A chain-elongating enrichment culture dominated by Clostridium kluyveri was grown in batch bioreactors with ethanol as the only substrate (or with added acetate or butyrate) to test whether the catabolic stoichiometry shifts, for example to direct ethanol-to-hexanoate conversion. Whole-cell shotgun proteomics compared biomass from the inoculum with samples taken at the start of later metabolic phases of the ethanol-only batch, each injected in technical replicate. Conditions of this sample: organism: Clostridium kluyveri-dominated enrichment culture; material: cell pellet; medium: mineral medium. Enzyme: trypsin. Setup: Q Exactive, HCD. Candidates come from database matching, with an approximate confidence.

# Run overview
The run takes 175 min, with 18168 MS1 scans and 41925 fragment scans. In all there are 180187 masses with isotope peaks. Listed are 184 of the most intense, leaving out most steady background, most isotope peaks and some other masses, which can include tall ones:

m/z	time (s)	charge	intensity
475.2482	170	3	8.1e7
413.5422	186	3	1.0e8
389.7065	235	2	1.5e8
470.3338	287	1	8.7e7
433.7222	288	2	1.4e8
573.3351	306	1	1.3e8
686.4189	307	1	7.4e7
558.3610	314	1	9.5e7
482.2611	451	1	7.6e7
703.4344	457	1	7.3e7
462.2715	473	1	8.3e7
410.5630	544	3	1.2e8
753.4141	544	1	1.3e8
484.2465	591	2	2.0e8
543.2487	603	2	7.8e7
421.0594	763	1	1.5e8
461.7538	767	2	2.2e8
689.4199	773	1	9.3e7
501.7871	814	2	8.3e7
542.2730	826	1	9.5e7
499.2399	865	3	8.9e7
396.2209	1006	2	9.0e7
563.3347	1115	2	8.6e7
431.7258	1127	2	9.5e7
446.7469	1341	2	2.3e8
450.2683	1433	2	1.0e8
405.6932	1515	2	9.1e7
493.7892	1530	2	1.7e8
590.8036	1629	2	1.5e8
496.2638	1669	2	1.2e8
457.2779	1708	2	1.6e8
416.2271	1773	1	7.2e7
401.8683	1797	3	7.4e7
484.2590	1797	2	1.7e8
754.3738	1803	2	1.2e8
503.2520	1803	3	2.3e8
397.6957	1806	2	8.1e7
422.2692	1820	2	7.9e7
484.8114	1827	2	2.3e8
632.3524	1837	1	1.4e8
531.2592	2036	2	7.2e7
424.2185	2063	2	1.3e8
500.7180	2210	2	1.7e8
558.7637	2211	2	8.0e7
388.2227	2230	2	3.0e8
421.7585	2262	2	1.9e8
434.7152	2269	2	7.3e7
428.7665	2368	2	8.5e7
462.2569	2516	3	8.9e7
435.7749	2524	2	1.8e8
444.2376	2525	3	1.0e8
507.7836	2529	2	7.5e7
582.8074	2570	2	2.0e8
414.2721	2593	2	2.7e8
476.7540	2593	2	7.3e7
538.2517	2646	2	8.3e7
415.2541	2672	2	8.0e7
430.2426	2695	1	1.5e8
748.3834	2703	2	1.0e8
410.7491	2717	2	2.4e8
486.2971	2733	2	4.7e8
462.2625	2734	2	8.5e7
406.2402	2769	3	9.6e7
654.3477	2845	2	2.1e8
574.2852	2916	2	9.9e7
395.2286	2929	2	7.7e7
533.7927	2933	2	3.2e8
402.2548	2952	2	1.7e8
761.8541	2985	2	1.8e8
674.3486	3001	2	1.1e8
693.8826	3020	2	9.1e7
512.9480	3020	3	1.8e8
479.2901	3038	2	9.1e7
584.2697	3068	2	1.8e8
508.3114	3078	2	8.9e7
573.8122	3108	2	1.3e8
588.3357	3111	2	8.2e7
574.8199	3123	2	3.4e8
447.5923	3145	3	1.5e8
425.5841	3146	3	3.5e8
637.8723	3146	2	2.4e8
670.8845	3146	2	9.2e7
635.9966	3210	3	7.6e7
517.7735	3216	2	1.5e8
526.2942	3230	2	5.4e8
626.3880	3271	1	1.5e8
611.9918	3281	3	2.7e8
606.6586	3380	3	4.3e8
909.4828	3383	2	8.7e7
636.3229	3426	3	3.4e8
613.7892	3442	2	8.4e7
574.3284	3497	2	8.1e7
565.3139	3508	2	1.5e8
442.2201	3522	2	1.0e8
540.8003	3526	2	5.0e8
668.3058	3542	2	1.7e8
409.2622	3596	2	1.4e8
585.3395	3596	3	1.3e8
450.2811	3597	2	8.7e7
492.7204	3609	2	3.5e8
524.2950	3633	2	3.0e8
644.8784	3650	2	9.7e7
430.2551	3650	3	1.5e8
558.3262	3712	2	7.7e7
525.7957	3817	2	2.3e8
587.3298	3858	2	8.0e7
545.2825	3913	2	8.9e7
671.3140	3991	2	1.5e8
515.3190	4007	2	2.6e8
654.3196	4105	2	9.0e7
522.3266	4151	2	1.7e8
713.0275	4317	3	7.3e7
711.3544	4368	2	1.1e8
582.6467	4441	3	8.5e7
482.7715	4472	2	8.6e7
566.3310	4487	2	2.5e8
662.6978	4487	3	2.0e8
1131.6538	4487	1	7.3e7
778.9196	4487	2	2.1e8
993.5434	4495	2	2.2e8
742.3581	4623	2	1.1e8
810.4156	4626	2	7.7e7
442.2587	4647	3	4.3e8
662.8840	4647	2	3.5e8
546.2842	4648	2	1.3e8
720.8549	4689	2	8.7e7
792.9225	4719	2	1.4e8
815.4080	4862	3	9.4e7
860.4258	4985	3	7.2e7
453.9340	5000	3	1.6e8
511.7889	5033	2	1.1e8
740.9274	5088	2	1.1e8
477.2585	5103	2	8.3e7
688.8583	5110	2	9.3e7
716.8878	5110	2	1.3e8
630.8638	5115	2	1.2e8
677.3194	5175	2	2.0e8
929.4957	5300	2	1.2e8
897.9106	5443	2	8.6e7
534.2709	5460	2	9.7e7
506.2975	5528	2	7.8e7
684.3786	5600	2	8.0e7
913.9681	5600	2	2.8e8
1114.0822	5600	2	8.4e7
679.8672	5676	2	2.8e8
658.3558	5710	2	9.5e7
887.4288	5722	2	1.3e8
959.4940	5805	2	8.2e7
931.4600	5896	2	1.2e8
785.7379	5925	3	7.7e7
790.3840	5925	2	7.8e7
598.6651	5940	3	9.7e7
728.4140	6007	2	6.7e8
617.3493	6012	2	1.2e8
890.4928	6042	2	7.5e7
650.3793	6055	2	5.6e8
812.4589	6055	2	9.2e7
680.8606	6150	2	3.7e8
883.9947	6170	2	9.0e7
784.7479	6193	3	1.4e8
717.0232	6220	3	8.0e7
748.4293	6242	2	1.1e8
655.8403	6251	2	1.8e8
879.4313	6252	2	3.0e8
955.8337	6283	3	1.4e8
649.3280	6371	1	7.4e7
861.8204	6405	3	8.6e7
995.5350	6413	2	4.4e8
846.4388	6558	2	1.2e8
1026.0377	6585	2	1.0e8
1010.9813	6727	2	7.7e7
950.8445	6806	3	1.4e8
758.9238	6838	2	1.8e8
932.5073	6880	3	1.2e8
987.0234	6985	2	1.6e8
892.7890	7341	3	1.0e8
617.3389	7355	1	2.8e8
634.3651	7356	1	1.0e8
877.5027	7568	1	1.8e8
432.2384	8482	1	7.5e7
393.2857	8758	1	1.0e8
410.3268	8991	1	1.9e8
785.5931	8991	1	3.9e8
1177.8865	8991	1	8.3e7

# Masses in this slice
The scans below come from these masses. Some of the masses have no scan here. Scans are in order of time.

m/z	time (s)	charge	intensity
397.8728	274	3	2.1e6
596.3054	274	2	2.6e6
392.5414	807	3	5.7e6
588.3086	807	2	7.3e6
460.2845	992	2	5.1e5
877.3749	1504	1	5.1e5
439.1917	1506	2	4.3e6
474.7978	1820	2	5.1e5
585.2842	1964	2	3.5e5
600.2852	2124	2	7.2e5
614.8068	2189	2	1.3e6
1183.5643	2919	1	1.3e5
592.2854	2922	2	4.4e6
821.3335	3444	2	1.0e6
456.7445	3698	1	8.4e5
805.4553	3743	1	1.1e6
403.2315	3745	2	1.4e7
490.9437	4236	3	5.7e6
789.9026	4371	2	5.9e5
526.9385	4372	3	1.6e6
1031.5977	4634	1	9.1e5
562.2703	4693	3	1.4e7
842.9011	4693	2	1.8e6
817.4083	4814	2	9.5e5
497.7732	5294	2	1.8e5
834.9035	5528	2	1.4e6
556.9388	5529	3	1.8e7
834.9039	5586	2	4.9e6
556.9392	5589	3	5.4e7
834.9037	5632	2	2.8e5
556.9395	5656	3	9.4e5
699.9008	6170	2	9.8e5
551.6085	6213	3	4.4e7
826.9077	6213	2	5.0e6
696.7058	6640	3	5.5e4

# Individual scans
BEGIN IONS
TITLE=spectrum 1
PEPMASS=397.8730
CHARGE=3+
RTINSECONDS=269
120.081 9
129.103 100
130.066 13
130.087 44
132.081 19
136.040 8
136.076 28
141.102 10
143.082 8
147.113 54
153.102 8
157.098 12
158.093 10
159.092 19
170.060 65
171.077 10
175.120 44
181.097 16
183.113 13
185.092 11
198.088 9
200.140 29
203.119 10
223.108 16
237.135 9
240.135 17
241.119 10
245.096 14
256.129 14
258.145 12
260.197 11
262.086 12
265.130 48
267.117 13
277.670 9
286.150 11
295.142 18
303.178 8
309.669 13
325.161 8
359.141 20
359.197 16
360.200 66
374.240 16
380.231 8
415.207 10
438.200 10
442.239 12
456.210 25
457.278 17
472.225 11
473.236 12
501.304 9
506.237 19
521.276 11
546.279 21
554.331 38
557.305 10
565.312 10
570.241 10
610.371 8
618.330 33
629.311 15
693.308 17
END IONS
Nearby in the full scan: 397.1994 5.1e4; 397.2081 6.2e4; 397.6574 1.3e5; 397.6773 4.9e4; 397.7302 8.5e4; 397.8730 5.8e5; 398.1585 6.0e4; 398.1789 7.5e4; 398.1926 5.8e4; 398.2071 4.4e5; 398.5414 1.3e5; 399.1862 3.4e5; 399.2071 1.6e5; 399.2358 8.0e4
Top candidate: KETNTPM(+15.99)NIK 0.99
Peak annotations:
129.103  y1-H2O
130.087  y1-NH3
147.113  y1
240.135  b2-H2O
241.119  b2-NH3
258.145  b2
260.197  y2
277.670  y5-CH4SO^2
309.669  y5^2
359.141  int(PM(+15.99)N)
359.197  b3
374.240  y3
456.210  b4-NH3
457.278  y4-CH4SO
472.225  int(PM(+15.99)NI)
473.236  b4
521.276  y4
554.331  y5-CH4SO
618.330  y5

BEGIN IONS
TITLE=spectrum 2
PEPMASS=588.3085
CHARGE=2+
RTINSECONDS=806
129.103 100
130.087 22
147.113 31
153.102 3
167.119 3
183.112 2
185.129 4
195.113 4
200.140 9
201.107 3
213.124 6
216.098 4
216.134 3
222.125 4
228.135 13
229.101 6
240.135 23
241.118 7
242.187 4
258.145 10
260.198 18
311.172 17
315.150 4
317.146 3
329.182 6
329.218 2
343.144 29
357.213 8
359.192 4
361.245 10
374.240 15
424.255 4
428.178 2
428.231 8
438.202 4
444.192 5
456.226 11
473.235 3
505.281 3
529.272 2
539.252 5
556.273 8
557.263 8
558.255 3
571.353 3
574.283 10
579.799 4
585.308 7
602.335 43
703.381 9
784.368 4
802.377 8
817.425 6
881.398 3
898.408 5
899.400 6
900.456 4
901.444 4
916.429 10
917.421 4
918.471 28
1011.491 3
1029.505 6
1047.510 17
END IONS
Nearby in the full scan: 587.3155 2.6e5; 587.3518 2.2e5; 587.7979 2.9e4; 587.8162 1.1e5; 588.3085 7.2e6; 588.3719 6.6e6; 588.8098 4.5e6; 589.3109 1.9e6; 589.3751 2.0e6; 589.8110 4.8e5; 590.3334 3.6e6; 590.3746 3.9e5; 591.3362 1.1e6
Compared with scan 1, this peptide measures about 15.99 Da lighter. Recurring here: scan 1's b2, b3, b4, y1, y2 and y3. Shifted by that mass: scan 1's y4 to 505.281, y5 to 602.335.
Top candidate: KETNTPMNIK 0.99
Peak annotations:
129.103  y1-H2O
130.087  y1-NH3
147.113  y1
200.140  int(NI-CO)
201.107  int(PM-CO)
216.098  int(TN)
228.135  int(NI)
229.101  int(PM)
240.135  b2-H2O
241.118  b2-NH3
242.187  y2-H2O
258.145  b2
260.198  y2
317.146  int(TNT)
343.144  int(PMN)
357.213  y3-NH3
359.192  b3
374.240  y3
444.192  int(NTPM)
456.226  int(PMNI)
473.235  b4
505.281  y4
556.273  b5-H2O
557.263  b5-NH3
574.283  b5
579.799  p-NH3^2
585.308  y5-NH3
602.335  y5
703.381  y6
784.368  b7-H2O
802.377  b7
817.425  y7
898.408  b8-H2O
899.400  b8-NH3
900.456  y8-H2O
901.444  y8-NH3
916.429  b8
918.471  y8
1011.491  b9-H2O
1029.505  b9
1047.510  y9

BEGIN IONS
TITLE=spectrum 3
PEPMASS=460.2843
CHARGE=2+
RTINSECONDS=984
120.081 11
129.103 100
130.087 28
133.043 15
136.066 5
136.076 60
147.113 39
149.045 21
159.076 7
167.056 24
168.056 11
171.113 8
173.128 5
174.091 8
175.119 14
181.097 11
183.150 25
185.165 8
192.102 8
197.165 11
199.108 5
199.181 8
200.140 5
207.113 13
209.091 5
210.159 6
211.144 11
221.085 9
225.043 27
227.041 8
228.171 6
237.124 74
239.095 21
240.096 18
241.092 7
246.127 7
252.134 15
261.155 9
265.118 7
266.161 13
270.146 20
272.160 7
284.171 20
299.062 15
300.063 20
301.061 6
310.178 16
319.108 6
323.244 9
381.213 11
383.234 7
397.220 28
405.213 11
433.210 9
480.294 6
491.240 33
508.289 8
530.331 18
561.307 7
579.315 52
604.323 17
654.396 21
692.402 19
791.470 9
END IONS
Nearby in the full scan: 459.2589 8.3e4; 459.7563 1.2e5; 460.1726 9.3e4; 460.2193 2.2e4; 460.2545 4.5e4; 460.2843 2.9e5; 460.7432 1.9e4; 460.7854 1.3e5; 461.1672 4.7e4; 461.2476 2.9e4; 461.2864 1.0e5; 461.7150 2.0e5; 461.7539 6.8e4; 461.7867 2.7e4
Top candidate: KVIPTAYK 0.99
Peak annotations:
129.103  y1-H2O
130.087  y1-NH3
136.076  immonium Y
147.113  y1
210.159  b2-H2O
211.144  b2-NH3
228.171  b2
252.134  int(PTA-H2O)
270.146  int(PTA)
310.178  y2
323.244  b3-H2O
381.213  y3
433.210  int(PTAY)
561.307  y5-H2O
579.315  y5
692.402  y6
791.470  y7

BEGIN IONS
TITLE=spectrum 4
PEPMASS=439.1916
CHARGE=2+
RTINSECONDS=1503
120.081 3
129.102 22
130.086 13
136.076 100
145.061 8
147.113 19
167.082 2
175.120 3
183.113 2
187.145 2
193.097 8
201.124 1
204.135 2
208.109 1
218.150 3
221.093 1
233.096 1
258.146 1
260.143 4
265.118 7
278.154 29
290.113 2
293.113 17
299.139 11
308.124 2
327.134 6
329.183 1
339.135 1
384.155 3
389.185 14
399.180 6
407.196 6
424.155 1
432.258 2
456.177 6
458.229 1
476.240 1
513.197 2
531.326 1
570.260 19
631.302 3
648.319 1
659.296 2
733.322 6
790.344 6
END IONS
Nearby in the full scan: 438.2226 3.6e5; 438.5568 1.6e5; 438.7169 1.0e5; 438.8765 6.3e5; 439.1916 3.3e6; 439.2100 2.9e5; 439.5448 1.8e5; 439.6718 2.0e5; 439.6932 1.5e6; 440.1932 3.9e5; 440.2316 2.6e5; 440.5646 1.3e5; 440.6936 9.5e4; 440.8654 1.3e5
Top candidate: SGYYEMK 0.99
Peak annotations:
129.102  y1-H2O
130.086  y1-NH3
136.076  immonium Y
145.061  b2
147.113  y1
193.097  int(GY-CO)
221.093  int(GY)
260.143  y2-H2O
265.118  int(YE-CO)
278.154  y2
290.113  b3-H2O
293.113  int(YE)
299.139  int(YY-CO)
308.124  b3
327.134  int(YY)
384.155  int(GYY)
389.185  y3-H2O
407.196  y3
424.155  int(YEM)
456.177  int(YYE)
513.197  int(GYYE)
570.260  y4
733.322  y5
790.344  y6

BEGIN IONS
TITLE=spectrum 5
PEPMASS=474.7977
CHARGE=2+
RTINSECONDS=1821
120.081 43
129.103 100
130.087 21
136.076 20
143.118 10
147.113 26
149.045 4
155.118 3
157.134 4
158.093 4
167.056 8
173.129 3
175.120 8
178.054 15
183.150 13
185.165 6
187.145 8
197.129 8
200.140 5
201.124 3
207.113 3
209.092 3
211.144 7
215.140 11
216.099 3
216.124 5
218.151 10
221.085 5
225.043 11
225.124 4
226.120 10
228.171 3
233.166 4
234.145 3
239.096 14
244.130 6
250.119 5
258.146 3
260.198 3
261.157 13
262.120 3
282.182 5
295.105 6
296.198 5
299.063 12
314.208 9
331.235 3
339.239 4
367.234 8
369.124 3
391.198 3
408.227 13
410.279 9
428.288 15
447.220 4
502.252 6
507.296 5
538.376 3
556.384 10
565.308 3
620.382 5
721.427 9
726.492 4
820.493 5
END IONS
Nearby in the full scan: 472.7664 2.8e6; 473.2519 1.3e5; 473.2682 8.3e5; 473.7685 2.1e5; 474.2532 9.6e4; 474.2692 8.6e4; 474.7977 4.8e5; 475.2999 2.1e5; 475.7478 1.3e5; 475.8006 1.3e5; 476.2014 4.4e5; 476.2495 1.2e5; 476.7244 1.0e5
Top candidate: KVTLVFNK 0.99
Peak annotations:
120.081  immonium F
129.103  y1-H2O
130.087  y1-NH3
147.113  y1
211.144  b2-NH3
228.171  b2
244.130  y2-NH3
261.157  y2
296.198  int(VTL-H2O)
314.208  int(VTL)
391.198  y3-NH3
408.227  y3
507.296  y4
620.382  y5
721.427  y6
820.493  y7

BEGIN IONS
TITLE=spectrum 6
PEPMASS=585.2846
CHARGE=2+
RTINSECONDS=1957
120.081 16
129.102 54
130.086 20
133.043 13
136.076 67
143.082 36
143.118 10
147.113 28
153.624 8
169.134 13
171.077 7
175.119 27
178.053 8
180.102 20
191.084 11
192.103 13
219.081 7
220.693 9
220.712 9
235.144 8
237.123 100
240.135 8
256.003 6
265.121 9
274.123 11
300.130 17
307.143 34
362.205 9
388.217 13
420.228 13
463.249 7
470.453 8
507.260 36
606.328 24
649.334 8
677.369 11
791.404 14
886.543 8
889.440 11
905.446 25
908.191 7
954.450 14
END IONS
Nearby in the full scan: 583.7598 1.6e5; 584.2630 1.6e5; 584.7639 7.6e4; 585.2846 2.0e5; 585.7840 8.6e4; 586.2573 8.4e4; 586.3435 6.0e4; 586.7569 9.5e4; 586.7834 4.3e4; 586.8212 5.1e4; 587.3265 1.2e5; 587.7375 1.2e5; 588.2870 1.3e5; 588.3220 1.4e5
Top candidate: TYNNAVSLC(+57.02)K 0.99
Peak annotations:
129.102  y1-H2O
130.086  y1-NH3
133.043  immonium C(cam)
136.076  immonium Y
147.113  y1
237.123  a2
265.121  b2
274.123  int(LC(+57.02))
300.130  int(NNA)
307.143  y2
420.228  y3
507.260  y4
606.328  y5
677.369  y6
791.404  y7
905.446  y8

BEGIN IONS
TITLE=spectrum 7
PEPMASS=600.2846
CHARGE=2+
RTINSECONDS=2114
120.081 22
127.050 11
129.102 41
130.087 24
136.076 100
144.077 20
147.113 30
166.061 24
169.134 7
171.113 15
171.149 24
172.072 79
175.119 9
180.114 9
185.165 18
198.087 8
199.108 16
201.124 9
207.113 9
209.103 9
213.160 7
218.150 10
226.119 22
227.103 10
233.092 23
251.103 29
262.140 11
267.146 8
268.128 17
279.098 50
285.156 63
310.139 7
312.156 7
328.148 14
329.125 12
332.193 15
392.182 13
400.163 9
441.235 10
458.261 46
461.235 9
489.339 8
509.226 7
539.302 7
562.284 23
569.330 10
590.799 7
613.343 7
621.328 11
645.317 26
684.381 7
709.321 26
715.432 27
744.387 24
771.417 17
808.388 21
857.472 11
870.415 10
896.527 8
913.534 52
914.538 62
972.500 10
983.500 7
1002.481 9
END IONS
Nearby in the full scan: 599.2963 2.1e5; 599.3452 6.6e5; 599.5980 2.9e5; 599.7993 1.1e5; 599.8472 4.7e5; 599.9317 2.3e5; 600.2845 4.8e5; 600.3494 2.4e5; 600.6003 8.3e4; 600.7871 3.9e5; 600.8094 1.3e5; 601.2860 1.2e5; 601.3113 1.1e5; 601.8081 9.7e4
Top candidate: YDIVM(+15.99)TENAK 0.99
Peak annotations:
129.102  y1-H2O
130.087  y1-NH3
136.076  immonium Y
147.113  y1
201.124  y2-NH3
218.150  y2
251.103  a2
279.098  b2
332.193  y3
392.182  b3
461.235  y4
562.284  y5
645.317  y6-CH4SO
709.321  y6
744.387  y7-CH4SO
808.388  y7
857.472  y8-CH4SO
972.500  y9-CH4SO

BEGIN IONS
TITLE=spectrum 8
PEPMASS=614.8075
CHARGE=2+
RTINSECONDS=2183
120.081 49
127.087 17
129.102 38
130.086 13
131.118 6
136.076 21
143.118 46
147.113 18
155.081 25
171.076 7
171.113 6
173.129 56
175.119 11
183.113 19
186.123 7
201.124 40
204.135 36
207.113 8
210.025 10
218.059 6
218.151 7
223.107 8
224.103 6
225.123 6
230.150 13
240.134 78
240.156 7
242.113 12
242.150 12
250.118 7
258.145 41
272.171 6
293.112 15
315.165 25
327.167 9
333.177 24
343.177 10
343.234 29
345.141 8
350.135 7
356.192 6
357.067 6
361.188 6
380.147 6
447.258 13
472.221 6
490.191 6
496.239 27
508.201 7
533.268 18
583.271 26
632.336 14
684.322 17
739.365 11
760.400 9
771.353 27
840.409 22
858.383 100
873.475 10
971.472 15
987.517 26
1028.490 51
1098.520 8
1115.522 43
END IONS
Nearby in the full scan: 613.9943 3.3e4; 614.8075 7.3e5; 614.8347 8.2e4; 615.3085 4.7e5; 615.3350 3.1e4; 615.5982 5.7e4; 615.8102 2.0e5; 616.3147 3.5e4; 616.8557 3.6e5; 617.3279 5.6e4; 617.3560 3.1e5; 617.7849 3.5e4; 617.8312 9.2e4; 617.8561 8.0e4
Top candidate: ISGISSTSYEGK 0.99
Peak annotations:
129.102  y1-H2O
130.086  y1-NH3
136.076  immonium Y
143.118  int(GI-CO)
147.113  y1
171.113  int(GI)
173.129  a2
183.113  b2-H2O
186.123  y2-H2O
201.124  b2
204.135  y2
230.150  a3
240.134  b3-H2O
258.145  b3
293.112  int(YE)
315.165  y3-H2O
333.177  y3
350.135  int(YEG)
380.147  int(SYE)
496.239  y4
583.271  y5
684.322  y6
771.353  y7
858.383  y8
971.472  y9
1028.490  y10
1115.522  y11

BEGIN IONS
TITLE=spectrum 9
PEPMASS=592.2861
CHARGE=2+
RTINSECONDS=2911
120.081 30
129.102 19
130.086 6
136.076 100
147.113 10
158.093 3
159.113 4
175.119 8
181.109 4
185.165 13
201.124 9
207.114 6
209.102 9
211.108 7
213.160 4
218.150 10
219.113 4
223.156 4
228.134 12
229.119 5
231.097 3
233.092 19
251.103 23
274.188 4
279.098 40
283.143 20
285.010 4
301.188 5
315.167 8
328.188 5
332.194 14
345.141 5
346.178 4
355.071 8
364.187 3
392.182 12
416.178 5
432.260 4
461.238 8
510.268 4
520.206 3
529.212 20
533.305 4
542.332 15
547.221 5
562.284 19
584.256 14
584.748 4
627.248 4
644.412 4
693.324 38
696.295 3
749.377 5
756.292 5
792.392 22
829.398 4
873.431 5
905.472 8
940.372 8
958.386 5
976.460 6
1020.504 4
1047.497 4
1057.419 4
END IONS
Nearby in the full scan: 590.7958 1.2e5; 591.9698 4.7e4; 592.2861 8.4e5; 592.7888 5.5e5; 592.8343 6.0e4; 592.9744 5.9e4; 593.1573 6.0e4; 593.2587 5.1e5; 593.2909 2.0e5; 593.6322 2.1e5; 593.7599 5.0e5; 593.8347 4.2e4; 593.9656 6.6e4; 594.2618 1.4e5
Relative to scan 7, this peptide measures about 16.00 Da lighter. Recurring here: scan 7's b2, b3, y1, y2, y3, y4 and y5. Moved by the same mass: scan 7's y6 to 693.324, y7 to 792.392.
Top candidate: YDIVMTENAK 0.99
Peak annotations:
129.102  y1-H2O
130.086  y1-NH3
136.076  immonium Y
147.113  y1
185.165  int(IV-CO)
201.124  y2-NH3
213.160  int(IV)
218.150  y2
229.119  int(DI)
231.097  int(TE)
251.103  a2
279.098  b2
315.167  y3-NH3
328.188  int(DIV)
332.194  y3
345.141  int(TEN)
364.187  a3
392.182  b3
416.178  int(TENA)
461.238  y4
562.284  y5
693.324  y6
792.392  y7
905.472  y8
1020.504  y9

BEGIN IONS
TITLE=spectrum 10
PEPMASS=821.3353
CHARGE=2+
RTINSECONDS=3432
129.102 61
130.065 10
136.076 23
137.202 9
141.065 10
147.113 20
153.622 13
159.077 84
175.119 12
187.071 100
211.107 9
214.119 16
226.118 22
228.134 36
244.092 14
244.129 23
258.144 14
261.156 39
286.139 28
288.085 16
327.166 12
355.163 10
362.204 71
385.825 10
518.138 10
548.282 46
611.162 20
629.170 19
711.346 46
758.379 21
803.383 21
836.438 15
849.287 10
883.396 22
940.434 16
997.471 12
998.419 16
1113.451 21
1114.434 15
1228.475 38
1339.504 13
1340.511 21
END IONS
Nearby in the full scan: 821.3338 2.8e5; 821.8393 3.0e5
Top candidate: DAVQDDDGDYWTNK 0.99
Peak annotations:
129.102  y1-H2O
136.076  immonium Y
147.113  y1
159.077  a2
187.071  b2
228.134  int(VQ)
244.092  int(QD)
244.129  y2-NH3
258.144  a3
261.156  y2
286.139  b3
362.204  y3
548.282  y4
711.346  y5
883.396  y7
998.419  y8
1113.451  y9
1228.475  y10
1339.504  y11-NH3
1340.511  y11-NH3 13C

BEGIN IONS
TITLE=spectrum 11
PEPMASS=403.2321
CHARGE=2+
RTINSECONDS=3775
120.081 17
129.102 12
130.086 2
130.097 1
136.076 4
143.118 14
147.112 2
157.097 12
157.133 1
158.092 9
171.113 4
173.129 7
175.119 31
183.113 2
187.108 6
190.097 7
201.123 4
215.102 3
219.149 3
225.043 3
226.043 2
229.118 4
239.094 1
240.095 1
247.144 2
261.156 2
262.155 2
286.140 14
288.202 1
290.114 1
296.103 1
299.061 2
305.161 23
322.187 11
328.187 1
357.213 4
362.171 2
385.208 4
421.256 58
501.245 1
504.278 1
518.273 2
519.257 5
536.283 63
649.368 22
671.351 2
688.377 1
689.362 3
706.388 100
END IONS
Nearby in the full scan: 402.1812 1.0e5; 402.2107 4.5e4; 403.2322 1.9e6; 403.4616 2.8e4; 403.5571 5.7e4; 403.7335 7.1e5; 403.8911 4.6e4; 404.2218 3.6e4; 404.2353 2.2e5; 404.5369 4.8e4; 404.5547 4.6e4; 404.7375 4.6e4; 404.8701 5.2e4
Top candidate: VGIDVFR 0.99
Peak annotations:
120.081  immonium F
129.102  a2
143.118  int(GI-CO)
157.097  b2
158.092  y1-NH3
171.113  int(GI)
175.119  y1
187.108  int(DV-CO)
201.123  int(ID-CO)
215.102  int(DV)
219.149  int(VF-CO)
229.118  int(ID)
247.144  int(VF)
286.140  int(GID)
305.161  y2-NH3
322.187  y2
328.187  int(IDV)
357.213  a4
362.171  int(DVF)
385.208  b4
421.256  y3
518.273  y4-H2O
519.257  y4-NH3
536.283  y4
649.368  y5
688.377  y6-H2O
689.362  y6-NH3
706.388  y6

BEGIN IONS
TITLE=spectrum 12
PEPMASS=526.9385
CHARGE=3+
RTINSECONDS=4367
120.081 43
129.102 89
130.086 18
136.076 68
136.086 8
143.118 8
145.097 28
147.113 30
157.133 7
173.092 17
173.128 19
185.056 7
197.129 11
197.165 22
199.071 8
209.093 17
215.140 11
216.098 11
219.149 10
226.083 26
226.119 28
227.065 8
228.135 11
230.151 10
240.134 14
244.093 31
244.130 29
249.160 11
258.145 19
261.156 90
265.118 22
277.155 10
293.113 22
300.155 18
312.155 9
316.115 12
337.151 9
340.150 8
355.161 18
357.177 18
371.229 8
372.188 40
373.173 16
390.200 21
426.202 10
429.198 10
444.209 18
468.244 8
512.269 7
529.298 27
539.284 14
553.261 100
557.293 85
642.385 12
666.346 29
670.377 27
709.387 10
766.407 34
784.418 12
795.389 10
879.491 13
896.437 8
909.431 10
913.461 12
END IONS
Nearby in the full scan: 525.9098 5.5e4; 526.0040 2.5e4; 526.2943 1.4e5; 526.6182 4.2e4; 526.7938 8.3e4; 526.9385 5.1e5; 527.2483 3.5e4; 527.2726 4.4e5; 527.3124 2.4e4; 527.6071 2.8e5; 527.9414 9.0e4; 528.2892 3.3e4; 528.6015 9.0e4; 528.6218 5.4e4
Top candidate: KEDALLNEIYENK 0.98
Peak annotations:
129.102  y1-H2O
130.086  y1-NH3
136.076  immonium Y
147.113  y1
216.098  int(NE-CO)
226.083  int(NE-H2O)
228.135  int(LN)
230.151  a2
240.134  b2-H2O
244.093  int(NE)
244.130  y2-NH3
249.160  int(IY-CO)
258.145  b2
261.156  y2
265.118  int(YE-CO)
277.155  int(IY)
293.113  int(YE)
300.155  int(DAL)
316.115  int(EDA)
355.161  b3-H2O
357.177  int(LNE)
372.188  y3-H2O
373.173  b3
390.200  y3
426.202  b4-H2O
429.198  int(EDAL)
444.209  b4
529.298  a5
539.284  b5-H2O
553.261  y4
557.293  b5
642.385  a6
666.346  y5
670.377  b6
766.407  b7-H2O
784.418  b7
795.389  y6
896.437  b8-NH3
909.431  y7
913.461  b8

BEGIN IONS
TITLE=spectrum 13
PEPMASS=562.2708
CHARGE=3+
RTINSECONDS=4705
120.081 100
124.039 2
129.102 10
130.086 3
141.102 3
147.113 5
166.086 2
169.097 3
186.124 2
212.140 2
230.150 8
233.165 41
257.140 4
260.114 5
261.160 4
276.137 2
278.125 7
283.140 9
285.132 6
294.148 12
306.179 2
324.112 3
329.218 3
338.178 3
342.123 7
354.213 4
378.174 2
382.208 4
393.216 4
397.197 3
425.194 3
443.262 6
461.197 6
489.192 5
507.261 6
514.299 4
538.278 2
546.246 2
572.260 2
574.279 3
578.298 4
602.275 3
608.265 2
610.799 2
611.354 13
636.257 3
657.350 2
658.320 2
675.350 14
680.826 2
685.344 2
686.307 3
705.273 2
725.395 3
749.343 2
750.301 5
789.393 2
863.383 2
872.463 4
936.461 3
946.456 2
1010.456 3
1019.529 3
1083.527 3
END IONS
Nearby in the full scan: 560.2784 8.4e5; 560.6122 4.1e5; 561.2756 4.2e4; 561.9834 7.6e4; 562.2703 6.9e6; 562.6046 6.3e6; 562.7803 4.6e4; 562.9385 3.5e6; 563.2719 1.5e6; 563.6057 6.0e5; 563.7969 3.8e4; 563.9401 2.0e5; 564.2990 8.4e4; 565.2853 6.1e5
Top candidate: FIGM(+15.99)HFFNPANVM(+15.99)K 0.99
Peak annotations:
120.081  immonium F
129.102  y1-H2O
130.086  y1-NH3
141.102  int(PA-CO)
147.113  y1
169.097  int(PA)
230.150  y2-CH4SO
233.165  a2
257.140  int(HF-CO)
261.160  b2
276.137  y2-H2O
283.140  int(NPA)
285.132  int(HF)
294.148  y2
306.179  y6-CH4SO^2
329.218  y3-CH4SO
338.178  y6^2
342.123  int(GM(+15.99)H)
382.208  int(PANV)
393.216  y3
443.262  y4-CH4SO
489.192  int(GM(+15.99)HF)
507.261  y4
514.299  y5-CH4SO
538.278  b5-CH4SO
546.246  int(HFFN)
574.279  a5
578.298  y5
602.275  b5
610.799  y10^2
611.354  y6-CH4SO
658.320  y6-NH3
675.350  y6
685.344  b6-CH4SO
725.395  y7-CH4SO
749.343  b6
789.393  y7
872.463  y8-CH4SO
936.461  y8
946.456  b8-CH4SO
1010.456  b8
1019.529  y9-CH4SO
1083.527  y9

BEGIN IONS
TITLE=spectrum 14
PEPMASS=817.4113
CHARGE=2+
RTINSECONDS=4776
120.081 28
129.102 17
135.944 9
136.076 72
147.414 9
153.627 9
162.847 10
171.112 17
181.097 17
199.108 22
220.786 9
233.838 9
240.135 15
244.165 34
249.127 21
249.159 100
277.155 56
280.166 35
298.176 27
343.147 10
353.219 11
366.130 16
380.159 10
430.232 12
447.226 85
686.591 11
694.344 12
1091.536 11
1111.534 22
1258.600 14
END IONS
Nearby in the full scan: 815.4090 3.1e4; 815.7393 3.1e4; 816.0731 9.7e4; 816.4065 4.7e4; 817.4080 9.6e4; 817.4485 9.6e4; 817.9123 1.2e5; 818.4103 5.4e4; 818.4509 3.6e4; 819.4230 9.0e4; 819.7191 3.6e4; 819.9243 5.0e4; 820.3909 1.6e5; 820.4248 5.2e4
Top candidate: YIVFSSTAATYGEPK 0.90
Peak annotations:
120.081  immonium F
129.102  y1-H2O
136.076  immonium Y
244.165  y2
249.159  a2
277.155  b2
430.232  y4
694.344  y6
1111.534  y11
1258.600  y12

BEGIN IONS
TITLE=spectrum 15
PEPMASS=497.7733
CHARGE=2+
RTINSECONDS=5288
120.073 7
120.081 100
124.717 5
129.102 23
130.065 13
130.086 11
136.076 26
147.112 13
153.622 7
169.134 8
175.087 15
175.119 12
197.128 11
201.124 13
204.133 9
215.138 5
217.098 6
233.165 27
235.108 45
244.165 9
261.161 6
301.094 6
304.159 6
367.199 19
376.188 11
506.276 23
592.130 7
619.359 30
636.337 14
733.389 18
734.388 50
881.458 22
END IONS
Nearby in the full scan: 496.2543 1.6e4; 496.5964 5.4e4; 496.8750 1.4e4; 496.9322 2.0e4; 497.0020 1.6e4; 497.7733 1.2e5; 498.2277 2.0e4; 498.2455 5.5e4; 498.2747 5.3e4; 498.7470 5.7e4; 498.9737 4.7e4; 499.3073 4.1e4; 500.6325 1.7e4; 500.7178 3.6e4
Top candidate: IFDIIMSR 0.95
Peak annotations:
120.081  immonium F
175.119  y1
233.165  a2
261.161  b2
376.188  b3
506.276  y4
619.359  y5
733.389  b6
734.388  y6
881.458  y7

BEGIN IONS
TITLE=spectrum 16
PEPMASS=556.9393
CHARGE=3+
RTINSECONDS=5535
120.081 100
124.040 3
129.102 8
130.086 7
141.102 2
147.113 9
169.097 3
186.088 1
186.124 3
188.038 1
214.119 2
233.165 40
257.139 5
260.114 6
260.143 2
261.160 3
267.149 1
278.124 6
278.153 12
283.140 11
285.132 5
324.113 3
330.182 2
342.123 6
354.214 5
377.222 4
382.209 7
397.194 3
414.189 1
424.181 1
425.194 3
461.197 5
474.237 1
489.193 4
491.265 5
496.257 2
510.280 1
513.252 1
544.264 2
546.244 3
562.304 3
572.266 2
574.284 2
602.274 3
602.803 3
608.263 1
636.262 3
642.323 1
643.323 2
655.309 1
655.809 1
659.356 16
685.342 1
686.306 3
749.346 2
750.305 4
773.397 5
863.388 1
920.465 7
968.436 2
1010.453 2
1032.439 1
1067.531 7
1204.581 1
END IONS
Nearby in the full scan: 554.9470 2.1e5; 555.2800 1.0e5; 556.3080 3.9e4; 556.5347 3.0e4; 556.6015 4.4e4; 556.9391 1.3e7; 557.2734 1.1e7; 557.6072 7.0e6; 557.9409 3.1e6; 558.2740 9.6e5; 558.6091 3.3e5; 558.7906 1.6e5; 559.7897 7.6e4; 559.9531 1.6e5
Relative to scan 13, the neutral mass is about 15.99 Da lighter. The peaks in common include that scan's b2, b5, b6, b8 and y1. Moved by the same mass: scan 13's y2 to 278.153, y3 to 377.222, y4 to 491.265, y5 to 562.304, y6 to 659.356.
Top candidate: FIGM(+15.99)HFFNPANVMK 0.99
Peak annotations:
120.081  immonium F
129.102  y1-H2O
130.086  y1-NH3
141.102  int(PA-CO)
147.113  y1
169.097  int(PA)
186.088  int(AN)
186.124  int(NV-CO)
214.119  int(NV)
233.165  a2
257.139  int(HF-CO)
260.143  y2-H2O
261.160  b2
278.153  y2
283.140  int(NPA)
285.132  int(HF)
330.182  y6^2
342.123  int(GM(+15.99)H)
377.222  y3
382.209  int(PANV)
474.237  y4-NH3
489.193  int(GM(+15.99)HF)
491.265  y4
513.252  int(PANVM)
546.244  int(HFFN)
562.304  y5
574.284  a5
602.274  b5
602.803  y10^2
642.323  y6-NH3
659.356  y6
685.342  b6-CH4SO
749.346  b6
773.397  y7
920.465  y8
1010.453  b8
1067.531  y9
1204.581  y10

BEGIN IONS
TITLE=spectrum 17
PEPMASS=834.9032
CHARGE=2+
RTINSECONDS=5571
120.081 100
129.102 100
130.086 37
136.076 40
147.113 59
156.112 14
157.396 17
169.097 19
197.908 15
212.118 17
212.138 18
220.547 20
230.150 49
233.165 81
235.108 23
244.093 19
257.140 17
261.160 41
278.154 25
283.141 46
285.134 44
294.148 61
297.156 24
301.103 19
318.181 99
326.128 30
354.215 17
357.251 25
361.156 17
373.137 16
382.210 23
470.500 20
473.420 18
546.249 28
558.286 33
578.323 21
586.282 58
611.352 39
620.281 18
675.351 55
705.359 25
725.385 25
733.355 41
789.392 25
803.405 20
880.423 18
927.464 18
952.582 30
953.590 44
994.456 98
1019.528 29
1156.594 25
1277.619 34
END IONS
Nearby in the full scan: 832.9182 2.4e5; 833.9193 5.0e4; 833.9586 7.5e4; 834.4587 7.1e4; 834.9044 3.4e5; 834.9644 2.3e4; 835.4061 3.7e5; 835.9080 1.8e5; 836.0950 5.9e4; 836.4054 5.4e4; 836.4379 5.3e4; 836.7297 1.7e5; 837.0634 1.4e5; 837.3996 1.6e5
Relative to scan 13, the neutral mass is about 16.00 Da lighter. Shared peaks include that scan's b2, y1, y2, y6 and y7. Shifted by that mass: that scan's b5 to 586.282, b6 to 733.355, b8 to 994.456.
Top candidate: FIGMHFFNPANVM(+15.99)K 0.99
Peak annotations:
120.081  immonium F
129.102  y1-H2O
130.086  y1-NH3
147.113  y1
169.097  int(PA)
230.150  y2-CH4SO
233.165  a2
257.140  int(HF-CO)
261.160  b2
283.141  int(NPA)
285.134  int(HF)
294.148  y2
318.181  b3
326.128  int(GMH)
361.156  int(NVM(+15.99))
382.210  int(PANV)
546.249  int(HFFN)
558.286  a5
586.282  b5
611.352  y6-CH4SO
675.351  y6
733.355  b6
789.392  y7
880.423  b7
994.456  b8
1019.528  y9-CH4SO
1156.594  y10-CH4SO

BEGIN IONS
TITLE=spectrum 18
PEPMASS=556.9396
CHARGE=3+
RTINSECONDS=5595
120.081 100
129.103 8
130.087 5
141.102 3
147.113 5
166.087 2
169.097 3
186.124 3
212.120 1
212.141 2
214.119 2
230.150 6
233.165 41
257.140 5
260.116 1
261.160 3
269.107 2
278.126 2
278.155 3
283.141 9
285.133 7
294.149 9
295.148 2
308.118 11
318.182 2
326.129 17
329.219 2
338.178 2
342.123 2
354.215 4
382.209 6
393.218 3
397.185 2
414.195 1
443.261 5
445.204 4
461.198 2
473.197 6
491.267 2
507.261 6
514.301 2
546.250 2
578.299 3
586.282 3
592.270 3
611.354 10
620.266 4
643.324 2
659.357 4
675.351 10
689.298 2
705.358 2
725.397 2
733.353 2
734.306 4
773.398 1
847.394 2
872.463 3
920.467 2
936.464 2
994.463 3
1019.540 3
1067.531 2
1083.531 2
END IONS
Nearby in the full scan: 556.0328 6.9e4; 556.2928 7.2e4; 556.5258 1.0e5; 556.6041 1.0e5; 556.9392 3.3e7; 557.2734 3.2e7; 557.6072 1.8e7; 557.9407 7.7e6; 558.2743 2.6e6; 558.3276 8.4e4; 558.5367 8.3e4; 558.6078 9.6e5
Same neutral mass as scan 17, in a different charge state and at about the same time. The peaks in common include that scan's b2, b3, b5, b6, b8, y1, y2 and y6.
Top candidate: FIGMHFFNPANVM(+15.99)K 0.99
Peak annotations:
120.081  immonium F
129.103  y1-H2O
130.087  y1-NH3
141.102  int(PA-CO)
147.113  y1
169.097  int(PA)
186.124  int(NV-CO)
214.119  int(NV)
230.150  y2-CH4SO
233.165  a2
257.140  int(HF-CO)
261.160  b2
269.107  int(MH)
283.141  int(NPA)
285.133  int(HF)
294.149  y2
318.182  b3
326.129  int(GMH)
329.219  y3-CH4SO
338.178  y6^2
382.209  int(PANV)
393.218  y3
397.185  int(NPAN)
443.261  y4-CH4SO
473.197  int(GMHF)
507.261  y4
514.301  y5-CH4SO
546.250  int(HFFN)
578.299  y5
586.282  b5
611.354  y6-CH4SO
675.351  y6
705.358  a6
725.397  y7-CH4SO
733.353  b6
872.463  y8-CH4SO
936.464  y8
994.463  b8
1019.540  y9-CH4SO
1083.531  y9

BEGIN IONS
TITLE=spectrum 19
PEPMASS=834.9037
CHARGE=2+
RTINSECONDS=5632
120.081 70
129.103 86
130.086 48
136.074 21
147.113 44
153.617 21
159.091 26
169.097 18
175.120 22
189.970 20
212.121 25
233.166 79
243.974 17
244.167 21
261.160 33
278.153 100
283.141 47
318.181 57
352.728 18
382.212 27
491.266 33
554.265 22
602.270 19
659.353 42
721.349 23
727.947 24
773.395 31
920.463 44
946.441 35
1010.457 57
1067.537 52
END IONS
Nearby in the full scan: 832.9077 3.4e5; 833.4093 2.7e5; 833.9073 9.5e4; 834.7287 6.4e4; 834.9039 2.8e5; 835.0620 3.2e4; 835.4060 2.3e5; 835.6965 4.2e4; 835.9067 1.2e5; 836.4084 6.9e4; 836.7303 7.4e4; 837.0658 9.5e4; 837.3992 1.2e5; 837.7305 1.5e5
The same precursor as scan 17. A modification may sit on another residue here, which would move the fragments between the two sites. Recurring here: that scan's b2, b3 and y1.
Top candidate: FIGM(+15.99)HFFNPANVMK 0.98
Peak annotations:
120.081  immonium F
129.103  y1-H2O
130.086  y1-NH3
147.113  y1
169.097  int(PA)
233.166  a2
261.160  b2
278.153  y2
283.141  int(NPA)
318.181  b3
382.212  int(PANV)
491.266  y4
554.265  b9^2
602.270  b5
659.353  y6
773.395  y7
920.463  y8
1010.457  b8
1067.537  y9

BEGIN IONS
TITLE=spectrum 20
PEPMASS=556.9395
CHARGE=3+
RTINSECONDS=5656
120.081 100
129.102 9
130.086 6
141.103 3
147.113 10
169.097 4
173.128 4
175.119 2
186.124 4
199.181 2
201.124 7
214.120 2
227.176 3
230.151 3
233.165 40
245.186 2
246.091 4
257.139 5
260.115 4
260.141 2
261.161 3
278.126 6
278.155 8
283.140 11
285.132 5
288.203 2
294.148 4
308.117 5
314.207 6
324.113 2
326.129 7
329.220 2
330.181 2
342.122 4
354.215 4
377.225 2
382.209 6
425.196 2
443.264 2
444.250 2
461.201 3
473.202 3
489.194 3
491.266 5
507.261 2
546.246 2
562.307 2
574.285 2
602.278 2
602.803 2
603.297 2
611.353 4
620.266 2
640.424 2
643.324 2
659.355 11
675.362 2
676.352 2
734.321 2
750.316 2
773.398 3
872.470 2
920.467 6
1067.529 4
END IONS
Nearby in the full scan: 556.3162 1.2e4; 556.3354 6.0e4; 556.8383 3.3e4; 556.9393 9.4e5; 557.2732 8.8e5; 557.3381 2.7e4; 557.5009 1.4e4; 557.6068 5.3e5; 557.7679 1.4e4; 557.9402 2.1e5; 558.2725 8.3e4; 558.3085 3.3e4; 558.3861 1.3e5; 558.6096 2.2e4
Same precursor as scan 16, but 2 min later. Recurring here: scan 16's y4, y5, y6, y6^2, y7, y8, y9 and y10^2.
Top candidate: FIGM(+15.99)HFFNPANVMK 0.99
Peak annotations:
120.081  immonium F
129.102  y1-H2O
130.086  y1-NH3
141.103  int(PA-CO)
147.113  y1
169.097  int(PA)
186.124  int(NV-CO)
214.120  int(NV)
233.165  a2
260.141  y2-H2O
261.161  b2
278.155  y2
283.140  int(NPA)
330.181  y6^2
342.122  int(GM(+15.99)H)
377.225  y3
382.209  int(PANV)
489.194  int(GM(+15.99)HF)
491.266  y4
546.246  int(HFFN)
562.307  y5
574.285  a5
602.278  b5
602.803  y10^2
659.355  y6
773.398  y7
920.467  y8
1067.529  y9

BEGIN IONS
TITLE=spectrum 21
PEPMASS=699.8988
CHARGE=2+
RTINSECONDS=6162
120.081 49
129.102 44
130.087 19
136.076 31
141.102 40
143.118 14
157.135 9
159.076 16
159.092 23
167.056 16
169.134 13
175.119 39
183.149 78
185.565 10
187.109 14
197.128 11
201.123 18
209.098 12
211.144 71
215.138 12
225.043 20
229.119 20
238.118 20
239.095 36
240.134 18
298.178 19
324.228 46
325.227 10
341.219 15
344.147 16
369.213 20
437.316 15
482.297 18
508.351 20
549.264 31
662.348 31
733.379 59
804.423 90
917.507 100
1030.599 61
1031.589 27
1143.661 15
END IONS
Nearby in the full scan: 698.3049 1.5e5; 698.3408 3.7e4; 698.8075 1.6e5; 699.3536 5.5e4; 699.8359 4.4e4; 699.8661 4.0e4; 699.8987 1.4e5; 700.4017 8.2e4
Top candidate: ASPLLLAALTSGER 0.99
Peak annotations:
159.076  b2
175.119  y1
183.149  int(PL-CO)
197.128  int(LT-H2O)
211.144  int(PL)
215.138  int(LT)
238.118  b3-H2O
298.178  int(SPL)
324.228  int(PLL)
341.219  a4
369.213  b4
482.297  b5
508.351  int(PLLLA)
549.264  y5
662.348  y6
733.379  y7
804.423  y8
917.507  y9
1030.599  y10
1143.661  y11

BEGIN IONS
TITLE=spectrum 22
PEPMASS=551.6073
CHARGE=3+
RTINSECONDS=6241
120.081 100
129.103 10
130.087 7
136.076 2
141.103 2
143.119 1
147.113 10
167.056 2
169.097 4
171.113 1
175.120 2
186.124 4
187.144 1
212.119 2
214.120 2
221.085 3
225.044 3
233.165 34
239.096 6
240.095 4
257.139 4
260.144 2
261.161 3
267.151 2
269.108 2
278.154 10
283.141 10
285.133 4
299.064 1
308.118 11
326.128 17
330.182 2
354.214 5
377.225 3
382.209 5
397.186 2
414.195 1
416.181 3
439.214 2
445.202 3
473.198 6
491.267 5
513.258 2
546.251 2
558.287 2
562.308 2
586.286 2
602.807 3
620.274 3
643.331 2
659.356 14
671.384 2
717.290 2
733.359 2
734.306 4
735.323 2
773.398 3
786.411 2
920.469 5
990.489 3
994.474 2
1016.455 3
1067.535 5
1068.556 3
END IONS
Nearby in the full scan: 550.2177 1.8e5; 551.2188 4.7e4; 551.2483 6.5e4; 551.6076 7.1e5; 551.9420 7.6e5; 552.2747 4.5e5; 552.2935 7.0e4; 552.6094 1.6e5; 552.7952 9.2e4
Compared with scan 17, the neutral mass is about 15.99 Da lighter. The peaks in common include scan 17's b2, b5, b6, b8 and y1. Moved by the same mass: that scan's y2 to 278.154, y6 to 659.356, y7 to 773.398.
Top candidate: FIGMHFFNPANVMK 0.99
Peak annotations:
120.081  immonium F
129.103  y1-H2O
130.087  y1-NH3
141.103  int(PA-CO)
143.119  int(IG-CO)
147.113  y1
169.097  int(PA)
171.113  int(IG)
186.124  int(NV-CO)
214.120  int(NV)
233.165  a2
260.144  y2-H2O
261.161  b2
269.108  int(MH)
278.154  y2
283.141  int(NPA)
326.128  int(GMH)
330.182  y6^2
377.225  y3
382.209  int(PANV)
397.186  int(NPAN)
439.214  int(IGMH)
473.198  int(GMHF)
491.267  y4
546.251  b9^2
558.287  a5
562.308  y5
586.286  b5
602.807  y10^2
659.356  y6
733.359  b6
773.398  y7
920.469  y8
994.474  b8
1067.535  y9

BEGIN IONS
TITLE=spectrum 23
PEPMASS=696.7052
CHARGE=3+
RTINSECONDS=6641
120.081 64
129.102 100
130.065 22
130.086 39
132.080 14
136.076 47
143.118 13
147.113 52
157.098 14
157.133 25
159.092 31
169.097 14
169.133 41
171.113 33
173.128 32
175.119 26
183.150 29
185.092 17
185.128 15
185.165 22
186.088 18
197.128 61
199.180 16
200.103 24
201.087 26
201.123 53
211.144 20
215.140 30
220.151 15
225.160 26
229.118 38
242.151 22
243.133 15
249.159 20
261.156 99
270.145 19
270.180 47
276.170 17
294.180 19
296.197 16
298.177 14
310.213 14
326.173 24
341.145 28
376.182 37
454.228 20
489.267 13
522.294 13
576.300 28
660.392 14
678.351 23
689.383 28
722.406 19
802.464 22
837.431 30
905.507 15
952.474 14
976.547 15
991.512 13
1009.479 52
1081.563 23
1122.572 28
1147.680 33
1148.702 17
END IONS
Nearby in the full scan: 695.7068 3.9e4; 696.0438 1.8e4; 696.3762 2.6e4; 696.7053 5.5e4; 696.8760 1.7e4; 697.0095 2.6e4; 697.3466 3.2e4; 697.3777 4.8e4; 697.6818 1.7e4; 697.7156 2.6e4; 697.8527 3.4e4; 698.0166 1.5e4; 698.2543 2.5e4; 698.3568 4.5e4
Top candidate: VEFKPVEWDGVILSLN(+0.98)NK 0.85; or VEFKPVEWDGVILSLNN(+0.98)K 0.05
The fragments leave the site open.
Peak annotations under the best match:
120.081  immonium F
129.102  y1-H2O
130.086  y1-NH3
147.113  y1
159.092  immonium W
201.123  a2
229.118  b2
261.156  y2
270.180  int(GVI)
326.173  int(PVE)
376.182  b3
489.267  y4
576.300  y5
689.383  y6
802.464  y7

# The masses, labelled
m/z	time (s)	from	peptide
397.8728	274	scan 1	KETNTPM(+15.99)NIK
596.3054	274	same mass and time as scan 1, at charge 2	KETNTPM(+15.99)NIK
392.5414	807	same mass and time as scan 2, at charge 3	KETNTPMNIK
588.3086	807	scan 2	KETNTPMNIK
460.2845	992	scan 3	KVIPTAYK
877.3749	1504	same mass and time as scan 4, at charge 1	SGYYEMK
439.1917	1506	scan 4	SGYYEMK
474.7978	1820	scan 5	KVTLVFNK
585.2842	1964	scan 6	TYNNAVSLC(+57.02)K
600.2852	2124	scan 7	YDIVM(+15.99)TENAK
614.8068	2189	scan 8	ISGISSTSYEGK
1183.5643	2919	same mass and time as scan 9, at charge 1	YDIVMTENAK
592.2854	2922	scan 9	YDIVMTENAK
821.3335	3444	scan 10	DAVQDDDGDYWTNK
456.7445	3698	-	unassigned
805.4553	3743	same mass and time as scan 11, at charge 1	VGIDVFR
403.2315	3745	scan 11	VGIDVFR
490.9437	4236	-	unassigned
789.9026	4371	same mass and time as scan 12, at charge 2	KEDALLNEIYENK
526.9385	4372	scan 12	KEDALLNEIYENK
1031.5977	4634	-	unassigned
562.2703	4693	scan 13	FIGM(+15.99)HFFNPANVM(+15.99)K
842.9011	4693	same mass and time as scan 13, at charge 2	FIGM(+15.99)HFFNPANVM(+15.99)K
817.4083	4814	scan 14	YIVFSSTAATYGEPK
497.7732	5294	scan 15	IFDIIMSR
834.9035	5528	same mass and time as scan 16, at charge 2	FIGM(+15.99)HFFNPANVMK
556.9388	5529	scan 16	FIGM(+15.99)HFFNPANVMK
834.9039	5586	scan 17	FIGMHFFNPANVM(+15.99)K
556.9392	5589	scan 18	FIGMHFFNPANVM(+15.99)K
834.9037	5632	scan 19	FIGM(+15.99)HFFNPANVMK
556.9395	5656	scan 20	FIGM(+15.99)HFFNPANVMK
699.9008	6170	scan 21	ASPLLLAALTSGER
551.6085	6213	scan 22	FIGMHFFNPANVMK
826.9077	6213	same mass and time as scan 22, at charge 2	FIGMHFFNPANVMK
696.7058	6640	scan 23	VEFKPVEWDGVILSLN(+0.98)NK (site uncertain)